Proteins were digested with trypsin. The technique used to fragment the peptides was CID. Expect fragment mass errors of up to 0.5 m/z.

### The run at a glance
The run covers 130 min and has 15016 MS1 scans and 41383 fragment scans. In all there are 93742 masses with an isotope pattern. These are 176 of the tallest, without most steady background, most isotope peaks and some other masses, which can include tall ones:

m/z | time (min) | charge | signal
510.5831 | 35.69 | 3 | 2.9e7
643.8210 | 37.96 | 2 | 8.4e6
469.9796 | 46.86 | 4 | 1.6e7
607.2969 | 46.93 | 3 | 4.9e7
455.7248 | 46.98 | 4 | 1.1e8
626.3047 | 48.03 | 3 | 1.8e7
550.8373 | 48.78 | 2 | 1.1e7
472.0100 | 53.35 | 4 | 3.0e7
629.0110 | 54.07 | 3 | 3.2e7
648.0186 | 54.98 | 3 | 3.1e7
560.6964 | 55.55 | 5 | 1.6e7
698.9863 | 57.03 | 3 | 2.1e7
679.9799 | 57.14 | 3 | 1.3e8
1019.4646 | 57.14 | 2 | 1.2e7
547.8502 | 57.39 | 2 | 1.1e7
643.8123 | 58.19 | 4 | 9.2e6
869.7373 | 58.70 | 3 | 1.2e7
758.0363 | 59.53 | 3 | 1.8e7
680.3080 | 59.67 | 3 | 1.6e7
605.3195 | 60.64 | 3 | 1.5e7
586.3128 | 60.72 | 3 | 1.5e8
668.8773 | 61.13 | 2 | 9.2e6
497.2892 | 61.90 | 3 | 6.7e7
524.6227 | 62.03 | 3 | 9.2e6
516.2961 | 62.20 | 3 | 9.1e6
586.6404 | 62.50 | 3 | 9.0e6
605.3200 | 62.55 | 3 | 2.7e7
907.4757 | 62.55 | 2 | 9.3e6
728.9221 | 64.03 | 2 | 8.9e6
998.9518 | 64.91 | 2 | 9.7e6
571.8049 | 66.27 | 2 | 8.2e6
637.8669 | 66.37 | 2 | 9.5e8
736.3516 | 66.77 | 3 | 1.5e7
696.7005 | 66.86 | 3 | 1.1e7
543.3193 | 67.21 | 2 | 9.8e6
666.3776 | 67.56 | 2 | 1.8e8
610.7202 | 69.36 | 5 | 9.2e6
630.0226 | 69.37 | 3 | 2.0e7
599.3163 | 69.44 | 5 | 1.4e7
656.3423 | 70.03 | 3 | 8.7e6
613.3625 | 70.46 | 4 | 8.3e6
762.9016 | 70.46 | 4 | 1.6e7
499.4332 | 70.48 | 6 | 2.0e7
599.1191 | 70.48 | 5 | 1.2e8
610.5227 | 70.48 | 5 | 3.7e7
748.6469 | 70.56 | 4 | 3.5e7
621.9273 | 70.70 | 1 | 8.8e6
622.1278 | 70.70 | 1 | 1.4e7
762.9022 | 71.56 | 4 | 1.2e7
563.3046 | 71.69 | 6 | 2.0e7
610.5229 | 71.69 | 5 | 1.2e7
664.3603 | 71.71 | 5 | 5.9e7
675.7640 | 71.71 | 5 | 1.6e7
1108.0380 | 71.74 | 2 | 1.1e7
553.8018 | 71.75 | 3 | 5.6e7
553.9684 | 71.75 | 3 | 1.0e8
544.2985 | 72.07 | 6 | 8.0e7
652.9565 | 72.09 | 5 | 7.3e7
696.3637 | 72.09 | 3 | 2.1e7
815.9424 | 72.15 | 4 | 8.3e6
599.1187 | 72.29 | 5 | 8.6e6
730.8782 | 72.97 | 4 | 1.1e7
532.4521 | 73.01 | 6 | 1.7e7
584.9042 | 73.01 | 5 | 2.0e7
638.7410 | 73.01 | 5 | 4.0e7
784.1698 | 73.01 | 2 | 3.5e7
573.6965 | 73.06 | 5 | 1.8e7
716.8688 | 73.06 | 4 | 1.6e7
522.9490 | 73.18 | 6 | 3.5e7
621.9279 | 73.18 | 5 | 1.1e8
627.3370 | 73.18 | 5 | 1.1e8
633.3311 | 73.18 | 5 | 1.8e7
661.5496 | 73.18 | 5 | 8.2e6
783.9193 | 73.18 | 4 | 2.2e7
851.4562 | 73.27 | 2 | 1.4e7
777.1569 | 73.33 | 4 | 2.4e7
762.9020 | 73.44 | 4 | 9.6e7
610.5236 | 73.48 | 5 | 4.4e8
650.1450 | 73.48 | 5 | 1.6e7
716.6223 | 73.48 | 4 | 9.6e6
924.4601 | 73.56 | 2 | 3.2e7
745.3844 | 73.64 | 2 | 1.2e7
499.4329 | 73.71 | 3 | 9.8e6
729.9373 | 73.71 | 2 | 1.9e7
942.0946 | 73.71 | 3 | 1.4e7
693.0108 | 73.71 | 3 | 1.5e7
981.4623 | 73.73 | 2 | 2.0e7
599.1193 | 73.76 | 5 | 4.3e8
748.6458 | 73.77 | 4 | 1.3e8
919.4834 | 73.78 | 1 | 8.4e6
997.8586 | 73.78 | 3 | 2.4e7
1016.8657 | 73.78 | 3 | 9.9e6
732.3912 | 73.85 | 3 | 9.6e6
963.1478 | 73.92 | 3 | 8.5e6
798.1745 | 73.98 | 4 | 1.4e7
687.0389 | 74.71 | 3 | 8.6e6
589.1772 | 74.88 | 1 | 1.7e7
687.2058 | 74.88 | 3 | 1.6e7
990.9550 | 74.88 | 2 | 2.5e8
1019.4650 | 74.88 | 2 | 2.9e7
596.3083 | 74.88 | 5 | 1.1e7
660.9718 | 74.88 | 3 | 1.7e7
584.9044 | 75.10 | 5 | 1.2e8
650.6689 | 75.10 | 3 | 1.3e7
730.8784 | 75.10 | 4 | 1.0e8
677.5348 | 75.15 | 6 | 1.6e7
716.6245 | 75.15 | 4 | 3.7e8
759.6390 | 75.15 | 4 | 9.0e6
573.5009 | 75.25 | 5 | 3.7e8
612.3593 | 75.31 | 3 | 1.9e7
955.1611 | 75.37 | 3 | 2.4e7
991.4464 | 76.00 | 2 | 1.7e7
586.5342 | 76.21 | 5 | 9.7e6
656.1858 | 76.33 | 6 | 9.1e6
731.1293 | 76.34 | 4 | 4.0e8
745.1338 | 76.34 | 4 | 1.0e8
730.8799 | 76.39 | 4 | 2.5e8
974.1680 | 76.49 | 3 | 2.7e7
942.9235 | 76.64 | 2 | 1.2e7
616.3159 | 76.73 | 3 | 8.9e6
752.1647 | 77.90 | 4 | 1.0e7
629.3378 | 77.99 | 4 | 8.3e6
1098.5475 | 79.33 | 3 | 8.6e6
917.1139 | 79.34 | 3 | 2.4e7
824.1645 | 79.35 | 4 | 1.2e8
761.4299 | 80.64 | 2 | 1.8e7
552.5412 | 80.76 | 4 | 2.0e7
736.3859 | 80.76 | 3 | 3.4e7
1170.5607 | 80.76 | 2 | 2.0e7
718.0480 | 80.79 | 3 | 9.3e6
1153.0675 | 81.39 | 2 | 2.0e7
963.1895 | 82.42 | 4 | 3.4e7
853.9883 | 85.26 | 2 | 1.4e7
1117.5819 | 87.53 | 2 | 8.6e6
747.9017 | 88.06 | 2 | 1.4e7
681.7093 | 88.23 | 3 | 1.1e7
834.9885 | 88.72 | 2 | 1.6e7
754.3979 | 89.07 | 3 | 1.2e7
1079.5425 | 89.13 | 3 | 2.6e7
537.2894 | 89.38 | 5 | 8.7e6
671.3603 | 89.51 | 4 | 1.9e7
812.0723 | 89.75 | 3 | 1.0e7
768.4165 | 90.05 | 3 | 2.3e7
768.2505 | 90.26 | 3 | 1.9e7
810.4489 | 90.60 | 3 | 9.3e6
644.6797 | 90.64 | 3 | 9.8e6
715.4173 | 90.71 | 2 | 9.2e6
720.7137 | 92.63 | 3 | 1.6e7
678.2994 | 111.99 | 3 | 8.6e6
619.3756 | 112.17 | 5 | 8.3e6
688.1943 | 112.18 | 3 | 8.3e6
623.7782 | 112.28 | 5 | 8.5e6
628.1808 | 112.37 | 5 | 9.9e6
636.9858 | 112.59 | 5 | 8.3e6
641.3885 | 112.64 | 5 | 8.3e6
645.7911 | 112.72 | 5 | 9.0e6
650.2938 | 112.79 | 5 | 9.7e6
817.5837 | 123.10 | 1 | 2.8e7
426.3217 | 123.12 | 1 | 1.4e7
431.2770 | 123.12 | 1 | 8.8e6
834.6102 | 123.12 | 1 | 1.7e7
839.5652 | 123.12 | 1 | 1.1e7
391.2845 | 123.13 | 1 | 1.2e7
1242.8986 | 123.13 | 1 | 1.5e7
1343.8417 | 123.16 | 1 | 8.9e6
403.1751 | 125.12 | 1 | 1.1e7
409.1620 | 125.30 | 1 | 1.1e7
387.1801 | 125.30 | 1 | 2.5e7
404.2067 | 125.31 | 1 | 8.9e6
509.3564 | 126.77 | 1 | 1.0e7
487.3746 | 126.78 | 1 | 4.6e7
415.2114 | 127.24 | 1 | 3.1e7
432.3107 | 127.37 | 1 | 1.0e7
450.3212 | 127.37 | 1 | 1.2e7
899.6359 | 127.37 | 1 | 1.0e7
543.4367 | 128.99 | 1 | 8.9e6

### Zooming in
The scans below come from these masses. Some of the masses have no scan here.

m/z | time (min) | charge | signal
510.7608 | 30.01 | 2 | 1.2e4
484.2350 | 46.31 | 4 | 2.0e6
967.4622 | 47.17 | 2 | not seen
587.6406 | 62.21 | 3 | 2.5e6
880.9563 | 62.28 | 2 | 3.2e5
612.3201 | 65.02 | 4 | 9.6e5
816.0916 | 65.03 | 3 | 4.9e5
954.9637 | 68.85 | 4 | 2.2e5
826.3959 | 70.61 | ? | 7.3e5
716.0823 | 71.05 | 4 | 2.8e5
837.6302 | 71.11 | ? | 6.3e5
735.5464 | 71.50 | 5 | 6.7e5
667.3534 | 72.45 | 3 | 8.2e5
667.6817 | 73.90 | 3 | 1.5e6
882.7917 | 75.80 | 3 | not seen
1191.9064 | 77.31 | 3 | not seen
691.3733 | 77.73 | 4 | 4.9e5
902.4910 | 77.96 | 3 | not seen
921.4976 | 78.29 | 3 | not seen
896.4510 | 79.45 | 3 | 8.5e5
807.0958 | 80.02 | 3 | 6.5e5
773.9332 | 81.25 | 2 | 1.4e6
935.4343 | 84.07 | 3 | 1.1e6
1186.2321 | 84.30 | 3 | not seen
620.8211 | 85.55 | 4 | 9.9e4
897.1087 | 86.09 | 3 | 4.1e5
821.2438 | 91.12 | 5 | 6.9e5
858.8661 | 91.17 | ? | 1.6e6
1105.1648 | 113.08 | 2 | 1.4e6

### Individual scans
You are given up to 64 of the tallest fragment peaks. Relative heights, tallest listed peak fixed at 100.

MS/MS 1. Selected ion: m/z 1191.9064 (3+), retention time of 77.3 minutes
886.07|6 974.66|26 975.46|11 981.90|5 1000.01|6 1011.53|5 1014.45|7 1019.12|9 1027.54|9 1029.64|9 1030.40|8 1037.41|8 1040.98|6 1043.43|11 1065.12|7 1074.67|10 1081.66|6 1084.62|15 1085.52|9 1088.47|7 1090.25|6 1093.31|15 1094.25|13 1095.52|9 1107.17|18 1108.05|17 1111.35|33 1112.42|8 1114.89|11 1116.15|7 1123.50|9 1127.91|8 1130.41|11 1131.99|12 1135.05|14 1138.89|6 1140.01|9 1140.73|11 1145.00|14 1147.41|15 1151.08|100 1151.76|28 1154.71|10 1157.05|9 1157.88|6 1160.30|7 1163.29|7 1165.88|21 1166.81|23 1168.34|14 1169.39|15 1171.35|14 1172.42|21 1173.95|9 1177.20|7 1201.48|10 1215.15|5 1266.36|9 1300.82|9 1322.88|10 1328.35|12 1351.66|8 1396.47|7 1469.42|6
Marked peaks:
1043.43  b(9)
1165.88  y(22)^2
1172.42  b(10)
1201.48  y(23)^2
Peptide matches:
* FGQDFSTFLEAGVEM[+15.9949]AGQAPSQEDRAQVVSNLK via the M+1 peak: very weak
* FGQDFSTFLEAGVEM[+15.9949]AGQAPSQEDRAQVVSN[+0.9840]LK: very weak
* FGQDFSTFLEAGVEM[+15.9949]AGQ[+0.9840]APSQEDRAQVVSNLK: very weak
* FGQDFSTFLEAGVEM[+15.9949]AGQAPSQ[+0.9840]EDRAQVVSNLK: very weak

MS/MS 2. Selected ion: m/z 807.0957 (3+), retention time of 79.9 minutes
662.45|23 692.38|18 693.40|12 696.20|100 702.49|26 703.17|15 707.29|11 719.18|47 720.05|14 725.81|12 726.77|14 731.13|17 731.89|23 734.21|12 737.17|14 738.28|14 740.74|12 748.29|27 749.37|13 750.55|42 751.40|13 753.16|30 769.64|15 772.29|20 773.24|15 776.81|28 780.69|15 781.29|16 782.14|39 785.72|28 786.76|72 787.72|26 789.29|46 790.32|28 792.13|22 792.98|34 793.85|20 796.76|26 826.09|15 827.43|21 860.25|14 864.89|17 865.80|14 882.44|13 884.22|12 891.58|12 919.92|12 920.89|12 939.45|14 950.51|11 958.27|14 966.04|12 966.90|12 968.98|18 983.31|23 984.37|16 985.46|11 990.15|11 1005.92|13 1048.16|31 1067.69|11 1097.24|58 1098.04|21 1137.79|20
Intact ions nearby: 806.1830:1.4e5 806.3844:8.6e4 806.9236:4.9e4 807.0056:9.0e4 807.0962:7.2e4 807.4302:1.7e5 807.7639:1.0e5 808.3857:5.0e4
Marked peaks: no ion series assigned
Peptide matches: not identified

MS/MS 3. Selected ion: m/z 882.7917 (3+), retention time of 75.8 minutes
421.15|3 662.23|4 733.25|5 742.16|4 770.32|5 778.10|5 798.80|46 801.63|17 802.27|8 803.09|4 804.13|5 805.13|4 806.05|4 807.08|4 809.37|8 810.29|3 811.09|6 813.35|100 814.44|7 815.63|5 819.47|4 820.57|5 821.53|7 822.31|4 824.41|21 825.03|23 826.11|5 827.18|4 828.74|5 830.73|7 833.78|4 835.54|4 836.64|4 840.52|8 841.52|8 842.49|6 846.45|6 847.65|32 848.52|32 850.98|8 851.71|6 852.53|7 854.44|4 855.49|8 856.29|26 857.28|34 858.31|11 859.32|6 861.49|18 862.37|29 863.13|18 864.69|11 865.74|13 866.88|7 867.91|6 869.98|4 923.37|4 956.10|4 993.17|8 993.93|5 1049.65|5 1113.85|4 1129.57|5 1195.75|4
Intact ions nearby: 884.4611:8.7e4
Marked peaks:
421.15  y(3)
662.23  y(5)
770.32  b(7)
798.80  b(14)^2
809.37  y(6)
810.29  y(6) isotope
862.37  b(15)^2
923.37  y(7)
993.17  b(17)^2
1049.65  b(18)^2
1195.75  y(20)^2
Peptide matches:
* [+57.0215]-AQEATVLLKDNLELQNFLQNC[+57.0215]K: very weak

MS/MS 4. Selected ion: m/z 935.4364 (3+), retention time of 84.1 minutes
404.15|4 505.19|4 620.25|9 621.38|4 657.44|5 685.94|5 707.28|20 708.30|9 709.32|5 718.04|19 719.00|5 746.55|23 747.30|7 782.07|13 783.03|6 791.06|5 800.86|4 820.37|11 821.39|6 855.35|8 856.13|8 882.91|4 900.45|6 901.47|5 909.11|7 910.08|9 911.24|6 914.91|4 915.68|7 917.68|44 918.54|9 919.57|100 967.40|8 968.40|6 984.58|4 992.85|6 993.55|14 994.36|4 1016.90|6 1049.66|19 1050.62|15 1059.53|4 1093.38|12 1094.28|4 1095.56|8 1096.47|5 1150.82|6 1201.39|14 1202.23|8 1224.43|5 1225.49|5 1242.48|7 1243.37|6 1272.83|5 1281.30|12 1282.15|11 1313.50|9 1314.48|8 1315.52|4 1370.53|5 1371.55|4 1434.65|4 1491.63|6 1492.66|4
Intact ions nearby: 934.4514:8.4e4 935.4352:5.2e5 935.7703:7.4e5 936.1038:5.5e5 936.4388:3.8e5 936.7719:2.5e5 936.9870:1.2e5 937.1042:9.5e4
Marked peaks:
404.15  y(3)
505.19  y(4)
620.25  y(5)
621.38  y(5) isotope
657.44  b(12)^2
685.94  b(13)^2
707.28  y(6)
708.30  y(6) isotope
718.04  y(12)^2
746.55  y(13)^2
782.07  y(14)^2 or b(15)-H2O^2
791.06  b(15)^2
820.37  y(7)
821.39  y(7) isotope
855.35  b(16)^2
919.57  b(17)^2
967.40  y(8)
968.40  y(8) isotope
992.85  b(18)^2
1049.66  b(19)^2
1093.38  b(20)^2
1095.56  y(9)
1096.47  y(9) isotope
1201.39  b(22)^2
1242.48  b(11)
1243.37  b(11) isotope
1281.30  b(23)^2
1313.50  b(12)
1314.48  b(12) isotope
1370.53  b(13)
1371.55  b(13) isotope
1434.65  y(12)
1491.63  y(13)
1492.66  y(13) isotope
Peptide matches:
* AIHMALDC[+57.0215]C[+57.0215]GIAGPLEQFISDTC[+57.0215]PK: very strong

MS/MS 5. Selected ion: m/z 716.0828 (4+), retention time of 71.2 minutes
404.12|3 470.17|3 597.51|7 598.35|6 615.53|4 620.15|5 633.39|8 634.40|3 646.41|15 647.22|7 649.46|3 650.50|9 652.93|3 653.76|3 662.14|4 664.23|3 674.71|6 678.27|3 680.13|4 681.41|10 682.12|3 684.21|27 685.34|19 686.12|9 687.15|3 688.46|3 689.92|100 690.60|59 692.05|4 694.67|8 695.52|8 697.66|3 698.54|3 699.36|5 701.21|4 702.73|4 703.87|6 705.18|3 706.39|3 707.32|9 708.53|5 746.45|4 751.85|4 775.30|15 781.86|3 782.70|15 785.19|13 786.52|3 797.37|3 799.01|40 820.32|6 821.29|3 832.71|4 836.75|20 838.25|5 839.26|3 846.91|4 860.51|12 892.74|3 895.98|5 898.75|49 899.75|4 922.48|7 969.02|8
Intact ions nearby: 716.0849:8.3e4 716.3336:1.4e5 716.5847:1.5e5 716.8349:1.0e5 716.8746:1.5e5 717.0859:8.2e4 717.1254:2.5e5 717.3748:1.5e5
Marked peaks:
404.12  y(3)
650.50  b(11)^2
707.32  y(6)
820.32  y(7)
821.29  y(7) isotope
Peptide matches:
* [+57.0215]-AIHMALDC[+57.0215]C[+57.0215]GIAGPLEQFISDTC[+57.0215]PK: very weak
* AIH[+57.0215]MALDC[+57.0215]C[+57.0215]GIAGPLEQFISDTC[+57.0215]PK: very weak
The fragments leave the site open.

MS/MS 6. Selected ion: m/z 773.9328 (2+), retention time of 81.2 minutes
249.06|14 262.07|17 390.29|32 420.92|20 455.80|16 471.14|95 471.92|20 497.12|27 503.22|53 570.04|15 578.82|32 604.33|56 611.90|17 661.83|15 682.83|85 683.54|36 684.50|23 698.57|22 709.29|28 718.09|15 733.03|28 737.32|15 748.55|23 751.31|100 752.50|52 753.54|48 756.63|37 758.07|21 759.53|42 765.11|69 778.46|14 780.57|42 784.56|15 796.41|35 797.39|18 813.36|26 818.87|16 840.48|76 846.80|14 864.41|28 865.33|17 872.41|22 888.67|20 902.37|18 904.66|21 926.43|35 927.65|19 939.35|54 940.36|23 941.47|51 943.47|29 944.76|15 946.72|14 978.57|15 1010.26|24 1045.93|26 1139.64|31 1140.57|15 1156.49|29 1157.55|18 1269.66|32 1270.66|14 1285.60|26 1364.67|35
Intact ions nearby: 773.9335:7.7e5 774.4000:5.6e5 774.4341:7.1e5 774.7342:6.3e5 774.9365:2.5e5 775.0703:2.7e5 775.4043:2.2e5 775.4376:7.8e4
Marked peaks:
262.07  y(2)
390.29  y(3)
471.14  b(4)
503.22  y(4)
604.33  y(5)
751.31  y(6)
752.50  y(6) isotope
765.11  precursor-H2O^2
778.46  b(7)-H2O
796.41  b(7)
797.39  b(7) isotope
864.41  y(7)
865.33  y(7) isotope
926.43  b(8)-NH3
943.47  b(8)
1139.64  b(10)-H2O
1285.60  b(11)
Peptide matches:
* [+57.0215]-GNLEVLLFTIQSR: moderate

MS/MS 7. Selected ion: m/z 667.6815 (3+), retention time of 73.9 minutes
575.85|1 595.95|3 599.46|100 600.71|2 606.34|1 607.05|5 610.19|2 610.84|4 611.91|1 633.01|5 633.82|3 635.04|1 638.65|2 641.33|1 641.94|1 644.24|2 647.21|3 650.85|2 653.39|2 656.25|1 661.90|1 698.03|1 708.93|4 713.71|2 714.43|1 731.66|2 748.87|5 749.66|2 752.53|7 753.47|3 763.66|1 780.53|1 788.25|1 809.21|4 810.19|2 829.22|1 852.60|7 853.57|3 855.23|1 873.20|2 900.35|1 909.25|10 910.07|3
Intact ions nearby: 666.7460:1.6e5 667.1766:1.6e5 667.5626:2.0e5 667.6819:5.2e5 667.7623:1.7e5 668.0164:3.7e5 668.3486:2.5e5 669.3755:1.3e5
Marked peaks:
708.93  y(12)^2
752.53  y(13)^2
852.60  y(15)^2
909.25  y(16)^2
Peptide matches:
* ALLSLSEVHSLDEN[+0.9840]GLFR: moderate

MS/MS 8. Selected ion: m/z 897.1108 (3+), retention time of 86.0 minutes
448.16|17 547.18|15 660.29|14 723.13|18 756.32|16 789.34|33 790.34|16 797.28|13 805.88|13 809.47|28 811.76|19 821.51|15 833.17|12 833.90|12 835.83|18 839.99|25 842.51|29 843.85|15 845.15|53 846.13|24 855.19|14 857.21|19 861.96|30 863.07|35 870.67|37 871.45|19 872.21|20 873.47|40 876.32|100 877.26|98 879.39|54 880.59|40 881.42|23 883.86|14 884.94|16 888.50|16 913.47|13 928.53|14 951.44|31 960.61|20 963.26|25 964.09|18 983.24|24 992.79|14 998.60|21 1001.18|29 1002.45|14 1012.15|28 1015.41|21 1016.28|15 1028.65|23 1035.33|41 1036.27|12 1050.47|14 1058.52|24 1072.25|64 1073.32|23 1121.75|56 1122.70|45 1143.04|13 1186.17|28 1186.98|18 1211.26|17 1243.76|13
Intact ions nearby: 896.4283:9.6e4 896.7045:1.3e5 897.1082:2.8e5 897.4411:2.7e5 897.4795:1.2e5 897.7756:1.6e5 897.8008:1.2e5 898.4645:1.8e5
Marked peaks:
547.18  y(5)
660.29  y(6)
789.34  y(7)
790.34  y(7) isotope
809.47  b(15)^2
835.83  b(16)-H2O^2
845.15  b(16)^2
951.44  b(18)^2
983.24  y(9)-H2O
1001.18  y(9)
1015.41  b(19)^2
1072.25  y(10) or y(20)^2
1121.75  b(21)^2
1186.17  b(22)^2 or b(11)-NH3
Peptide matches:
* N[+0.9840]GFEPASLKEEVGEEAIVELVEN[+0.9840]GK: weak

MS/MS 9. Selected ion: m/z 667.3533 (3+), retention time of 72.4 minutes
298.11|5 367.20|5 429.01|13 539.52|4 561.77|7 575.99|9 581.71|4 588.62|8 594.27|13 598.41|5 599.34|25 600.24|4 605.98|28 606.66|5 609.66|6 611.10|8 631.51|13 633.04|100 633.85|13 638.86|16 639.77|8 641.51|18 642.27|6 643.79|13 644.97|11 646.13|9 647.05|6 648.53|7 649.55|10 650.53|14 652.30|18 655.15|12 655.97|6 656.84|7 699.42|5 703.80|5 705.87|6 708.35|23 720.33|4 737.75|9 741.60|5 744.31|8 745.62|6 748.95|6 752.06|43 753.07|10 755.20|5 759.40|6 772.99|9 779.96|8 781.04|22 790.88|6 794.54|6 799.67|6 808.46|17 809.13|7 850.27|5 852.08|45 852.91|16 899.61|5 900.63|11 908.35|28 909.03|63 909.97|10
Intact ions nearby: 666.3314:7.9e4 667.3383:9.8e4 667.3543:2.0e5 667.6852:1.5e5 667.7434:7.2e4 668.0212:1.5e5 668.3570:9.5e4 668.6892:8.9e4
Marked peaks:
298.11  b(3)
367.20  b(4)-H2O
575.99  b(11)^2
594.27  y(10)^2
633.04  b(12)^2
643.79  y(11)^2 or y(17)^3
708.35  y(12)^2
752.06  y(13)^2
808.46  y(14)^2
850.27  y(7)
852.08  y(15)^2
908.35  y(16)^2
Peptide matches:
* ALLSLSEVHSLDENGLFR: very strong

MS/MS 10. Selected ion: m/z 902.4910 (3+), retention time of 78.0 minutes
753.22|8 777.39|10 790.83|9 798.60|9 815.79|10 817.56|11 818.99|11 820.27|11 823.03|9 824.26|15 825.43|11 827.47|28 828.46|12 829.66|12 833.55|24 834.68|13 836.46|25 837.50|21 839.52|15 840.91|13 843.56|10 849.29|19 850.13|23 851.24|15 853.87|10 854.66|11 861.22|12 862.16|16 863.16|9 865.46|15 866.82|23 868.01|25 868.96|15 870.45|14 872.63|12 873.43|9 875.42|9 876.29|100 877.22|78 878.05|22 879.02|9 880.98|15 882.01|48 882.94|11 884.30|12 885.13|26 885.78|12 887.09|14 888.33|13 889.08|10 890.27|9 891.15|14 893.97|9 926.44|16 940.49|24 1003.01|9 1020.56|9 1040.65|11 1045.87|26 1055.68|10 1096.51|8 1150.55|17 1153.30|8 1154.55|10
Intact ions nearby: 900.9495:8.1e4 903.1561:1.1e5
Marked peaks:
827.47  y(7)
828.46  y(7) isotope
833.55  b(15)^2
926.44  y(8)
1040.65  y(9)
Peptide matches:
* TGFTPLHIAAHYENLNVAQLLLNR: strong

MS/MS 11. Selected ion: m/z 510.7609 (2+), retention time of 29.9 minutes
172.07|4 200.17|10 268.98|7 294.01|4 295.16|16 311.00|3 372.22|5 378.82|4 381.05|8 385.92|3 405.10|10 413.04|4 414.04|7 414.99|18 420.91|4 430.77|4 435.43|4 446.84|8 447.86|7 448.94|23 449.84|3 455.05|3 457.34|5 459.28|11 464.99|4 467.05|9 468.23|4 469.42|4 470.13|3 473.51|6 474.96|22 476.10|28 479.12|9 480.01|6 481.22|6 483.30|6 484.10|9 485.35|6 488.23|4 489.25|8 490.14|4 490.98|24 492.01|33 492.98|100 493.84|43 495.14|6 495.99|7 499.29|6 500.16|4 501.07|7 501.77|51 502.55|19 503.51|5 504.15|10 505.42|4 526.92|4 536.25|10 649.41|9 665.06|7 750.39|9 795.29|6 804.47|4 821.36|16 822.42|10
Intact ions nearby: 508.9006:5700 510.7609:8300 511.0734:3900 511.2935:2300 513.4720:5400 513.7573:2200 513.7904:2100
Marked peaks:
172.07  a(2)
200.17  b(2)
372.22  b(4)
405.10  y(3)
501.77  precursor-H2O^2
536.25  y(4)
649.41  y(5)
750.39  y(6)
804.47  y(7)-NH3
821.36  y(7)
822.42  y(7) isotope
Peptide matches:
* [+57.0215]-AAATLMTER: moderate

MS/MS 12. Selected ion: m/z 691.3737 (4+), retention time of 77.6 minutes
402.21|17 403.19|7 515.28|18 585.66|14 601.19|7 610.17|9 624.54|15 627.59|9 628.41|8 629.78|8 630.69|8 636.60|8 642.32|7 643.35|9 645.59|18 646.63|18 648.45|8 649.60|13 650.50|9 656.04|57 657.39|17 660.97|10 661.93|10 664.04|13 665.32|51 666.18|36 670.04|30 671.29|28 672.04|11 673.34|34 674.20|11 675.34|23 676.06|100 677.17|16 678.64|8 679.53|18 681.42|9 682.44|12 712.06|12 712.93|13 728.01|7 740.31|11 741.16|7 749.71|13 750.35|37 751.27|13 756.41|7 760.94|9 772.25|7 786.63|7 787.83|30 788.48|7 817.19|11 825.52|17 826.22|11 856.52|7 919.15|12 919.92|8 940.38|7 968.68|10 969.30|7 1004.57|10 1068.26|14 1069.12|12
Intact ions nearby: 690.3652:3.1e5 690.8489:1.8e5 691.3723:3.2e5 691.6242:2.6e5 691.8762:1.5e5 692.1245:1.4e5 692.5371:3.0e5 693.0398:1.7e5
Marked peaks: no ion series assigned
Peptide matches: not identified

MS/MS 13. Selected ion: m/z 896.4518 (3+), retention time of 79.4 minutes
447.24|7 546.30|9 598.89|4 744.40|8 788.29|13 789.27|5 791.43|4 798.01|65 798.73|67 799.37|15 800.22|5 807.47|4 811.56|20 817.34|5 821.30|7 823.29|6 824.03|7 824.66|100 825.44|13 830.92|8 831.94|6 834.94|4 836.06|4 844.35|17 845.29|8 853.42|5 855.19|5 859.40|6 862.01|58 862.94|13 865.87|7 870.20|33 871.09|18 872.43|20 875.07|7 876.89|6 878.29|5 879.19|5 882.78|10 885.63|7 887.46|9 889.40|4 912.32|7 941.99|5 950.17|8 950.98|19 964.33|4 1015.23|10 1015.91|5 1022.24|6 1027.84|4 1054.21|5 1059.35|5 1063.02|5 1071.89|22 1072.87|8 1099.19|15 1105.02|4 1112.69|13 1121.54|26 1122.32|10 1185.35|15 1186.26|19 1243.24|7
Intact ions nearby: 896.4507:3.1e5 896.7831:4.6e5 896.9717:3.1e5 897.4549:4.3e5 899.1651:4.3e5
Marked peaks:
447.24  y(4)
546.30  y(5)
744.40  b(14)^2
788.29  y(7)
789.27  y(7) isotope
844.35  b(16)^2
872.43  y(16)^2
887.46  y(8)
1015.23  b(19)^2
1121.54  b(21)^2
1185.35  y(22)^2
Peptide matches:
* NGFEPASLKEEVGEEAIVELVENGK: strong

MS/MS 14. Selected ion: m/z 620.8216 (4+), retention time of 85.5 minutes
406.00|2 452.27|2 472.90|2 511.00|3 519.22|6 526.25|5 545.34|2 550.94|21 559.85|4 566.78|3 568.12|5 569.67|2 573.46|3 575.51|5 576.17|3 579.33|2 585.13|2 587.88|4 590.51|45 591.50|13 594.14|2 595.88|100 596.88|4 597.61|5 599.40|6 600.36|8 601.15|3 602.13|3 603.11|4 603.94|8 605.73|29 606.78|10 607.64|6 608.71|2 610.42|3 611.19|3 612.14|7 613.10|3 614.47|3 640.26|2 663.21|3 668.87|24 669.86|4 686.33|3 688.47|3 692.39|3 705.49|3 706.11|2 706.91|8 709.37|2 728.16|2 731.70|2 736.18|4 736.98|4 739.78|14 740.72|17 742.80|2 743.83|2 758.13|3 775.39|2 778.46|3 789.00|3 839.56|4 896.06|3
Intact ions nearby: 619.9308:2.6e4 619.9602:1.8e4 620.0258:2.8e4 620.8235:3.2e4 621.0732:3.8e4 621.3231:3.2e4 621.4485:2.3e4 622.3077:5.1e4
Marked peaks: no ion series assigned
Peptide matches: not identified

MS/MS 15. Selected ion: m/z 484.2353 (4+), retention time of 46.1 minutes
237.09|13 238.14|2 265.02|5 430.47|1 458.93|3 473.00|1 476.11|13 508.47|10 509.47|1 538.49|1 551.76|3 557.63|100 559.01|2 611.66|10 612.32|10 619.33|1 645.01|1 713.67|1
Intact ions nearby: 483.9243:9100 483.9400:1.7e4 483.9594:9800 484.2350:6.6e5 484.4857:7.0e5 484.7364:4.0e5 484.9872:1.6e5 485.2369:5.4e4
Marked peaks:
237.09  a(2)
265.02  b(2)
476.11  y(13)^3
508.47  y(14)^3
557.63  y(15)^3
611.66  y(16)^3
Peptide matches:
* TYFPHFDVSH[+57.0215]GSAQVKG: very weak
* TYFPH[+57.0215]FDVSHGSAQVKG: very weak
* TYFPHFDVSHGSAQVK[+57.0215]G: very weak
* [+57.0215]-TYFPHFDVSHGSAQVKG: very weak
The fragments leave the site open.

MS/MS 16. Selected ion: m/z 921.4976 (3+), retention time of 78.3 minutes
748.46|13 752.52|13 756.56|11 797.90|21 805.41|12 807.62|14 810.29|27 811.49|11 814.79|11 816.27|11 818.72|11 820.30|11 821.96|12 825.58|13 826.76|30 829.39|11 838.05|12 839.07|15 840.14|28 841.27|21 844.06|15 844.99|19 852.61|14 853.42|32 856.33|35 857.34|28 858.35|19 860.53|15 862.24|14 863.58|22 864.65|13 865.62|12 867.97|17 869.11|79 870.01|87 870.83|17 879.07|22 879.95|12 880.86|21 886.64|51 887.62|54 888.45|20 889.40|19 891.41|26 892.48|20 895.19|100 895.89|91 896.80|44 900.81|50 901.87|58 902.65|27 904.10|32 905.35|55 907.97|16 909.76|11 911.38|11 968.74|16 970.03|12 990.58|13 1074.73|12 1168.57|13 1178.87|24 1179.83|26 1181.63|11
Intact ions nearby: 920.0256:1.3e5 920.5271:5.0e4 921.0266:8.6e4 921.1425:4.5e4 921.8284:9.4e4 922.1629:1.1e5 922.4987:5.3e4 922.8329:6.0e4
Marked peaks: no ion series assigned
Peptide matches: unidentified

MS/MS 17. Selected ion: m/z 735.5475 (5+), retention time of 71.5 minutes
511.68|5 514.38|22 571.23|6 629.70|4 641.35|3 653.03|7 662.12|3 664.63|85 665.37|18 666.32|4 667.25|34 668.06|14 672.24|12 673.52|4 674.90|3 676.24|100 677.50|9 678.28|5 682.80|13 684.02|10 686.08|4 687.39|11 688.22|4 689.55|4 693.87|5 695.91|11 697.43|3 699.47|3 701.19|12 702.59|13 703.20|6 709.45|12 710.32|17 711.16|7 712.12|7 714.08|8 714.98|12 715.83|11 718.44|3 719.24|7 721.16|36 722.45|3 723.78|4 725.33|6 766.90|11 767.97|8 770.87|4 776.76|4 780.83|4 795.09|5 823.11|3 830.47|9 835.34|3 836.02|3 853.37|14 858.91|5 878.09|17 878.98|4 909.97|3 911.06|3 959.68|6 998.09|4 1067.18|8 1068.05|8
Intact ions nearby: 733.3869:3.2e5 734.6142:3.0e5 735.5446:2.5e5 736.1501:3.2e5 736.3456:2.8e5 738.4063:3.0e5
Marked peaks: no ion series assigned
Peptide matches: unassigned

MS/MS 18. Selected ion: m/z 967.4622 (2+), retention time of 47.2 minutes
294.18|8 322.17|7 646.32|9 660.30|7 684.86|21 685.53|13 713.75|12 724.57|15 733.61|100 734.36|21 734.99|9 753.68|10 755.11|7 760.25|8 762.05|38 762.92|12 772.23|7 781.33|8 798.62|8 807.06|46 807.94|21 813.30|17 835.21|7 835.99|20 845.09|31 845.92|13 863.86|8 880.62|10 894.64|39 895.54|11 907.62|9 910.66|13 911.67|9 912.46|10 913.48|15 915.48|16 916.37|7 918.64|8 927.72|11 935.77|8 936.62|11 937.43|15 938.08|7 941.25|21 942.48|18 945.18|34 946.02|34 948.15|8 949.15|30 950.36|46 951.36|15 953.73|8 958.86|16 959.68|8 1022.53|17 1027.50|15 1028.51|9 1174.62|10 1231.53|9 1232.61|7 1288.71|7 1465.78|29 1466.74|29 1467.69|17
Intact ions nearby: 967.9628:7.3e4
Marked peaks:
294.18  a(2)
322.17  b(2)
646.32  y(7)
684.86  y(13)^2
733.61  y(14)^2
807.06  y(15)^2
937.43  a(7)
1231.53  y(12)
1232.61  y(12) isotope
1288.71  b(10)
1465.78  y(14)
1466.74  y(14) isotope
Peptide matches:
* [+57.0215]-TYFPHFDVSHGSAQVKG: very weak

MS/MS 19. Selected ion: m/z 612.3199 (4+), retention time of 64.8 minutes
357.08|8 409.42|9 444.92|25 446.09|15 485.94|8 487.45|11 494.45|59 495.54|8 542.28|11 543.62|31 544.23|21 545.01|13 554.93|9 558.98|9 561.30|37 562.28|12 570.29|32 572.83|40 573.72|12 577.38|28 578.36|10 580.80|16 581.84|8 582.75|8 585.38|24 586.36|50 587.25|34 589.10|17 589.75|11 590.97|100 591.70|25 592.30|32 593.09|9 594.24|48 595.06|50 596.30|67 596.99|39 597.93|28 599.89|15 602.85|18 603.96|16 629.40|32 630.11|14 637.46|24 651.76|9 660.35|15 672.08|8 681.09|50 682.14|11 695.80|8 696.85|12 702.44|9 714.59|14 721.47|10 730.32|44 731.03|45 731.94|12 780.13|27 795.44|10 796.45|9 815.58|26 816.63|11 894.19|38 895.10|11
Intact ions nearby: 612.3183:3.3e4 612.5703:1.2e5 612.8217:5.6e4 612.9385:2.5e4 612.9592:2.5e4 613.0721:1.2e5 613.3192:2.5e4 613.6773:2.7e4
Marked peaks:
409.42  b(6)^2
444.92  b(7)^2
494.45  b(8)^2
542.28  b(4)
561.30  y(5)
562.28  y(5) isotope
572.83  y(10)^2 or b(14)^3
637.46  y(11)^2
651.76  b(11)^2
660.35  y(6)
681.09  y(12)^2
730.32  y(13)^2
780.13  y(14)^2
815.58  y(15)^2
894.19  b(15)^2
Peptide matches:
* RWQAFQAVVSEQREAVDSALR: very strong

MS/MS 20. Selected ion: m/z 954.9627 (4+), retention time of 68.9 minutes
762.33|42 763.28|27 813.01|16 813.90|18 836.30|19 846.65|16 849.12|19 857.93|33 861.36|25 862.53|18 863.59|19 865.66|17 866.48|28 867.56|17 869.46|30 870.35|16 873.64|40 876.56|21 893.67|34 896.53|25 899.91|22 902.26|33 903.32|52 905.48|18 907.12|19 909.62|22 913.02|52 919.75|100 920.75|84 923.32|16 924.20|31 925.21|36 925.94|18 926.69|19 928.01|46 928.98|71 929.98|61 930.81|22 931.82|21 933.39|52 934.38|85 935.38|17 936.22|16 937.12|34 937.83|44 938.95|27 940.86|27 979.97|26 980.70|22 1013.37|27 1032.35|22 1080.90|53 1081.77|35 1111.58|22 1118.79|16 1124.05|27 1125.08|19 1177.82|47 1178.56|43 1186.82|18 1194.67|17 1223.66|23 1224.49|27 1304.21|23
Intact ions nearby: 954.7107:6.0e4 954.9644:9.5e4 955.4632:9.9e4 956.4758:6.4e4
Marked peaks:
762.33  y(6)
763.28  y(6) isotope
861.36  y(7)
903.32  b(8)
1111.58  y(9)
1177.82  y(31)^3
Peptide matches:
* TAIYQPQTHPQPAPYGHC[+57.0215]VTDSGVVYSVGMQWLK via the M+1 peak: very weak
* TAIYQPQTHPQ[+0.9840]PAPYGHC[+57.0215]VTDSGVVYSVGMQWLK: very weak
* TAIYQ[+0.9840]PQTHPQPAPYGHC[+57.0215]VTDSGVVYSVGMQWLK: very weak

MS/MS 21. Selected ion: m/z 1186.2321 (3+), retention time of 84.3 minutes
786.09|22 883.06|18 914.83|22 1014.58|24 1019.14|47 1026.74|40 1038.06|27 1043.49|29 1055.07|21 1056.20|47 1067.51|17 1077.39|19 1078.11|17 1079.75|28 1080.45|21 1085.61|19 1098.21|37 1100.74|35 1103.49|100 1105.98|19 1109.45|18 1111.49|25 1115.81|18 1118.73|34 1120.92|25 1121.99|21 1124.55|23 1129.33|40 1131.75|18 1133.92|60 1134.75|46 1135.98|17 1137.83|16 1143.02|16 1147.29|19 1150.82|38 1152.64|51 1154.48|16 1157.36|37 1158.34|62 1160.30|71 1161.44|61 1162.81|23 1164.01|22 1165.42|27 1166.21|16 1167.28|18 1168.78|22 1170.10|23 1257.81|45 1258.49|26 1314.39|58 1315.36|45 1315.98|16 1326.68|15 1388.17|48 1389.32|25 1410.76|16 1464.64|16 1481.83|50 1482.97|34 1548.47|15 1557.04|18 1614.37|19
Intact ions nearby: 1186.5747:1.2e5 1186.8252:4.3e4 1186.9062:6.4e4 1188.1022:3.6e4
Marked peaks:
786.09  y(14)^2
1014.58  y(9)
1043.49  b(9)
1079.75  y(20)^2
1129.33  y(21)^2
1154.48  b(10)-H2O
1157.36  y(22)^2
1257.81  y(24)^2
1258.49  y(11)
1314.39  y(25)^2
1388.17  y(26)^2
1481.83  y(28)^2
Peptide matches:
* FGQDFSTFLEAGVEMAGQAPSQEDRAQVVSNLK: strong

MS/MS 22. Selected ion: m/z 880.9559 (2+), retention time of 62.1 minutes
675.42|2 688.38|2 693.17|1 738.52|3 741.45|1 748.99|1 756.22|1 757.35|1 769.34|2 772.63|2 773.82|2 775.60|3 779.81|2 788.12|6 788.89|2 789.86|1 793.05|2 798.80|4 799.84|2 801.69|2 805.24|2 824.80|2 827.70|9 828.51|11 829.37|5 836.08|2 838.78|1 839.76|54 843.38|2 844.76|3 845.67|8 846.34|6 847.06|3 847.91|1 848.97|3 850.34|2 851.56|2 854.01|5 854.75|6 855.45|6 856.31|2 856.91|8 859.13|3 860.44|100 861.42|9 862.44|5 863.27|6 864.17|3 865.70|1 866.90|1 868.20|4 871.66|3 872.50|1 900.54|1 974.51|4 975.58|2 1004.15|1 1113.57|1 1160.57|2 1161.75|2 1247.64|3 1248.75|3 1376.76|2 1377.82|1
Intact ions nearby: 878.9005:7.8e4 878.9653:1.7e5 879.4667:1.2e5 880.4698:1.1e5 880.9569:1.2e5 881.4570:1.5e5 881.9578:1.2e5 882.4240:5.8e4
Marked peaks:
675.42  y(6)
738.52  y(13)^2
788.12  y(14)^2
974.51  y(9)
975.58  y(9) isotope
1160.57  y(10)
1161.75  y(10) isotope
1247.64  y(11)
1248.75  y(11) isotope
Peptide matches:
* ADVVESWIGEKEASLK: strong

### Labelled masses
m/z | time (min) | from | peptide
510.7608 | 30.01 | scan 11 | [+57.0215]-AAATLMTER (uncertain)
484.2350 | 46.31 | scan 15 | TYFPHFDVSH[+57.0215]GSAQVKG (only a guess)
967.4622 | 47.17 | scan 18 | [+57.0215]-TYFPHFDVSHGSAQVKG (only a guess)
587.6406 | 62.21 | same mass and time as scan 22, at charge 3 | ADVVESWIGEKEASLK
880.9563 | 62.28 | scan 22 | ADVVESWIGEKEASLK
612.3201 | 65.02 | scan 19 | RWQAFQAVVSEQREAVDSALR
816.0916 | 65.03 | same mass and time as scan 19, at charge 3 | RWQAFQAVVSEQREAVDSALR
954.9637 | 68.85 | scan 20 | TAIYQPQTHPQPAPYGHC[+57.0215]VTDSGVVYSVGMQWLK via the M+1 peak (only a guess)
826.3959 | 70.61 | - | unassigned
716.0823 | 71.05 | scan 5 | [+57.0215]-AIHMALDC[+57.0215]C[+57.0215]GIAGPLEQFISDTC[+57.0215]PK (only a guess)
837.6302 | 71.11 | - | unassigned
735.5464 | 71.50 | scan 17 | unassigned
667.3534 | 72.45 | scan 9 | ALLSLSEVHSLDENGLFR
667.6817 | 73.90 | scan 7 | ALLSLSEVHSLDEN[+0.9840]GLFR (uncertain)
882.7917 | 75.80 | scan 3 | [+57.0215]-AQEATVLLKDNLELQNFLQNC[+57.0215]K (only a guess)
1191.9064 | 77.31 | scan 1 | FGQDFSTFLEAGVEM[+15.9949]AGQAPSQEDRAQVVSNLK via the M+1 peak (only a guess)
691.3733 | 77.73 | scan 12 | unassigned
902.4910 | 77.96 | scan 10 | TGFTPLHIAAHYENLNVAQLLLNR
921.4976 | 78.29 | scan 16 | unassigned
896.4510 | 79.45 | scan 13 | NGFEPASLKEEVGEEAIVELVENGK
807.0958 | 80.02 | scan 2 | unassigned
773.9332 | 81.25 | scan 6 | [+57.0215]-GNLEVLLFTIQSR (uncertain)
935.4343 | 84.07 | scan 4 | AIHMALDC[+57.0215]C[+57.0215]GIAGPLEQFISDTC[+57.0215]PK
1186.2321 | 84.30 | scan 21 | FGQDFSTFLEAGVEMAGQAPSQEDRAQVVSNLK
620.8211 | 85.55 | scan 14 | unassigned
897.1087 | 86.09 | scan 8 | N[+0.9840]GFEPASLKEEVGEEAIVELVEN[+0.9840]GK (only a guess)
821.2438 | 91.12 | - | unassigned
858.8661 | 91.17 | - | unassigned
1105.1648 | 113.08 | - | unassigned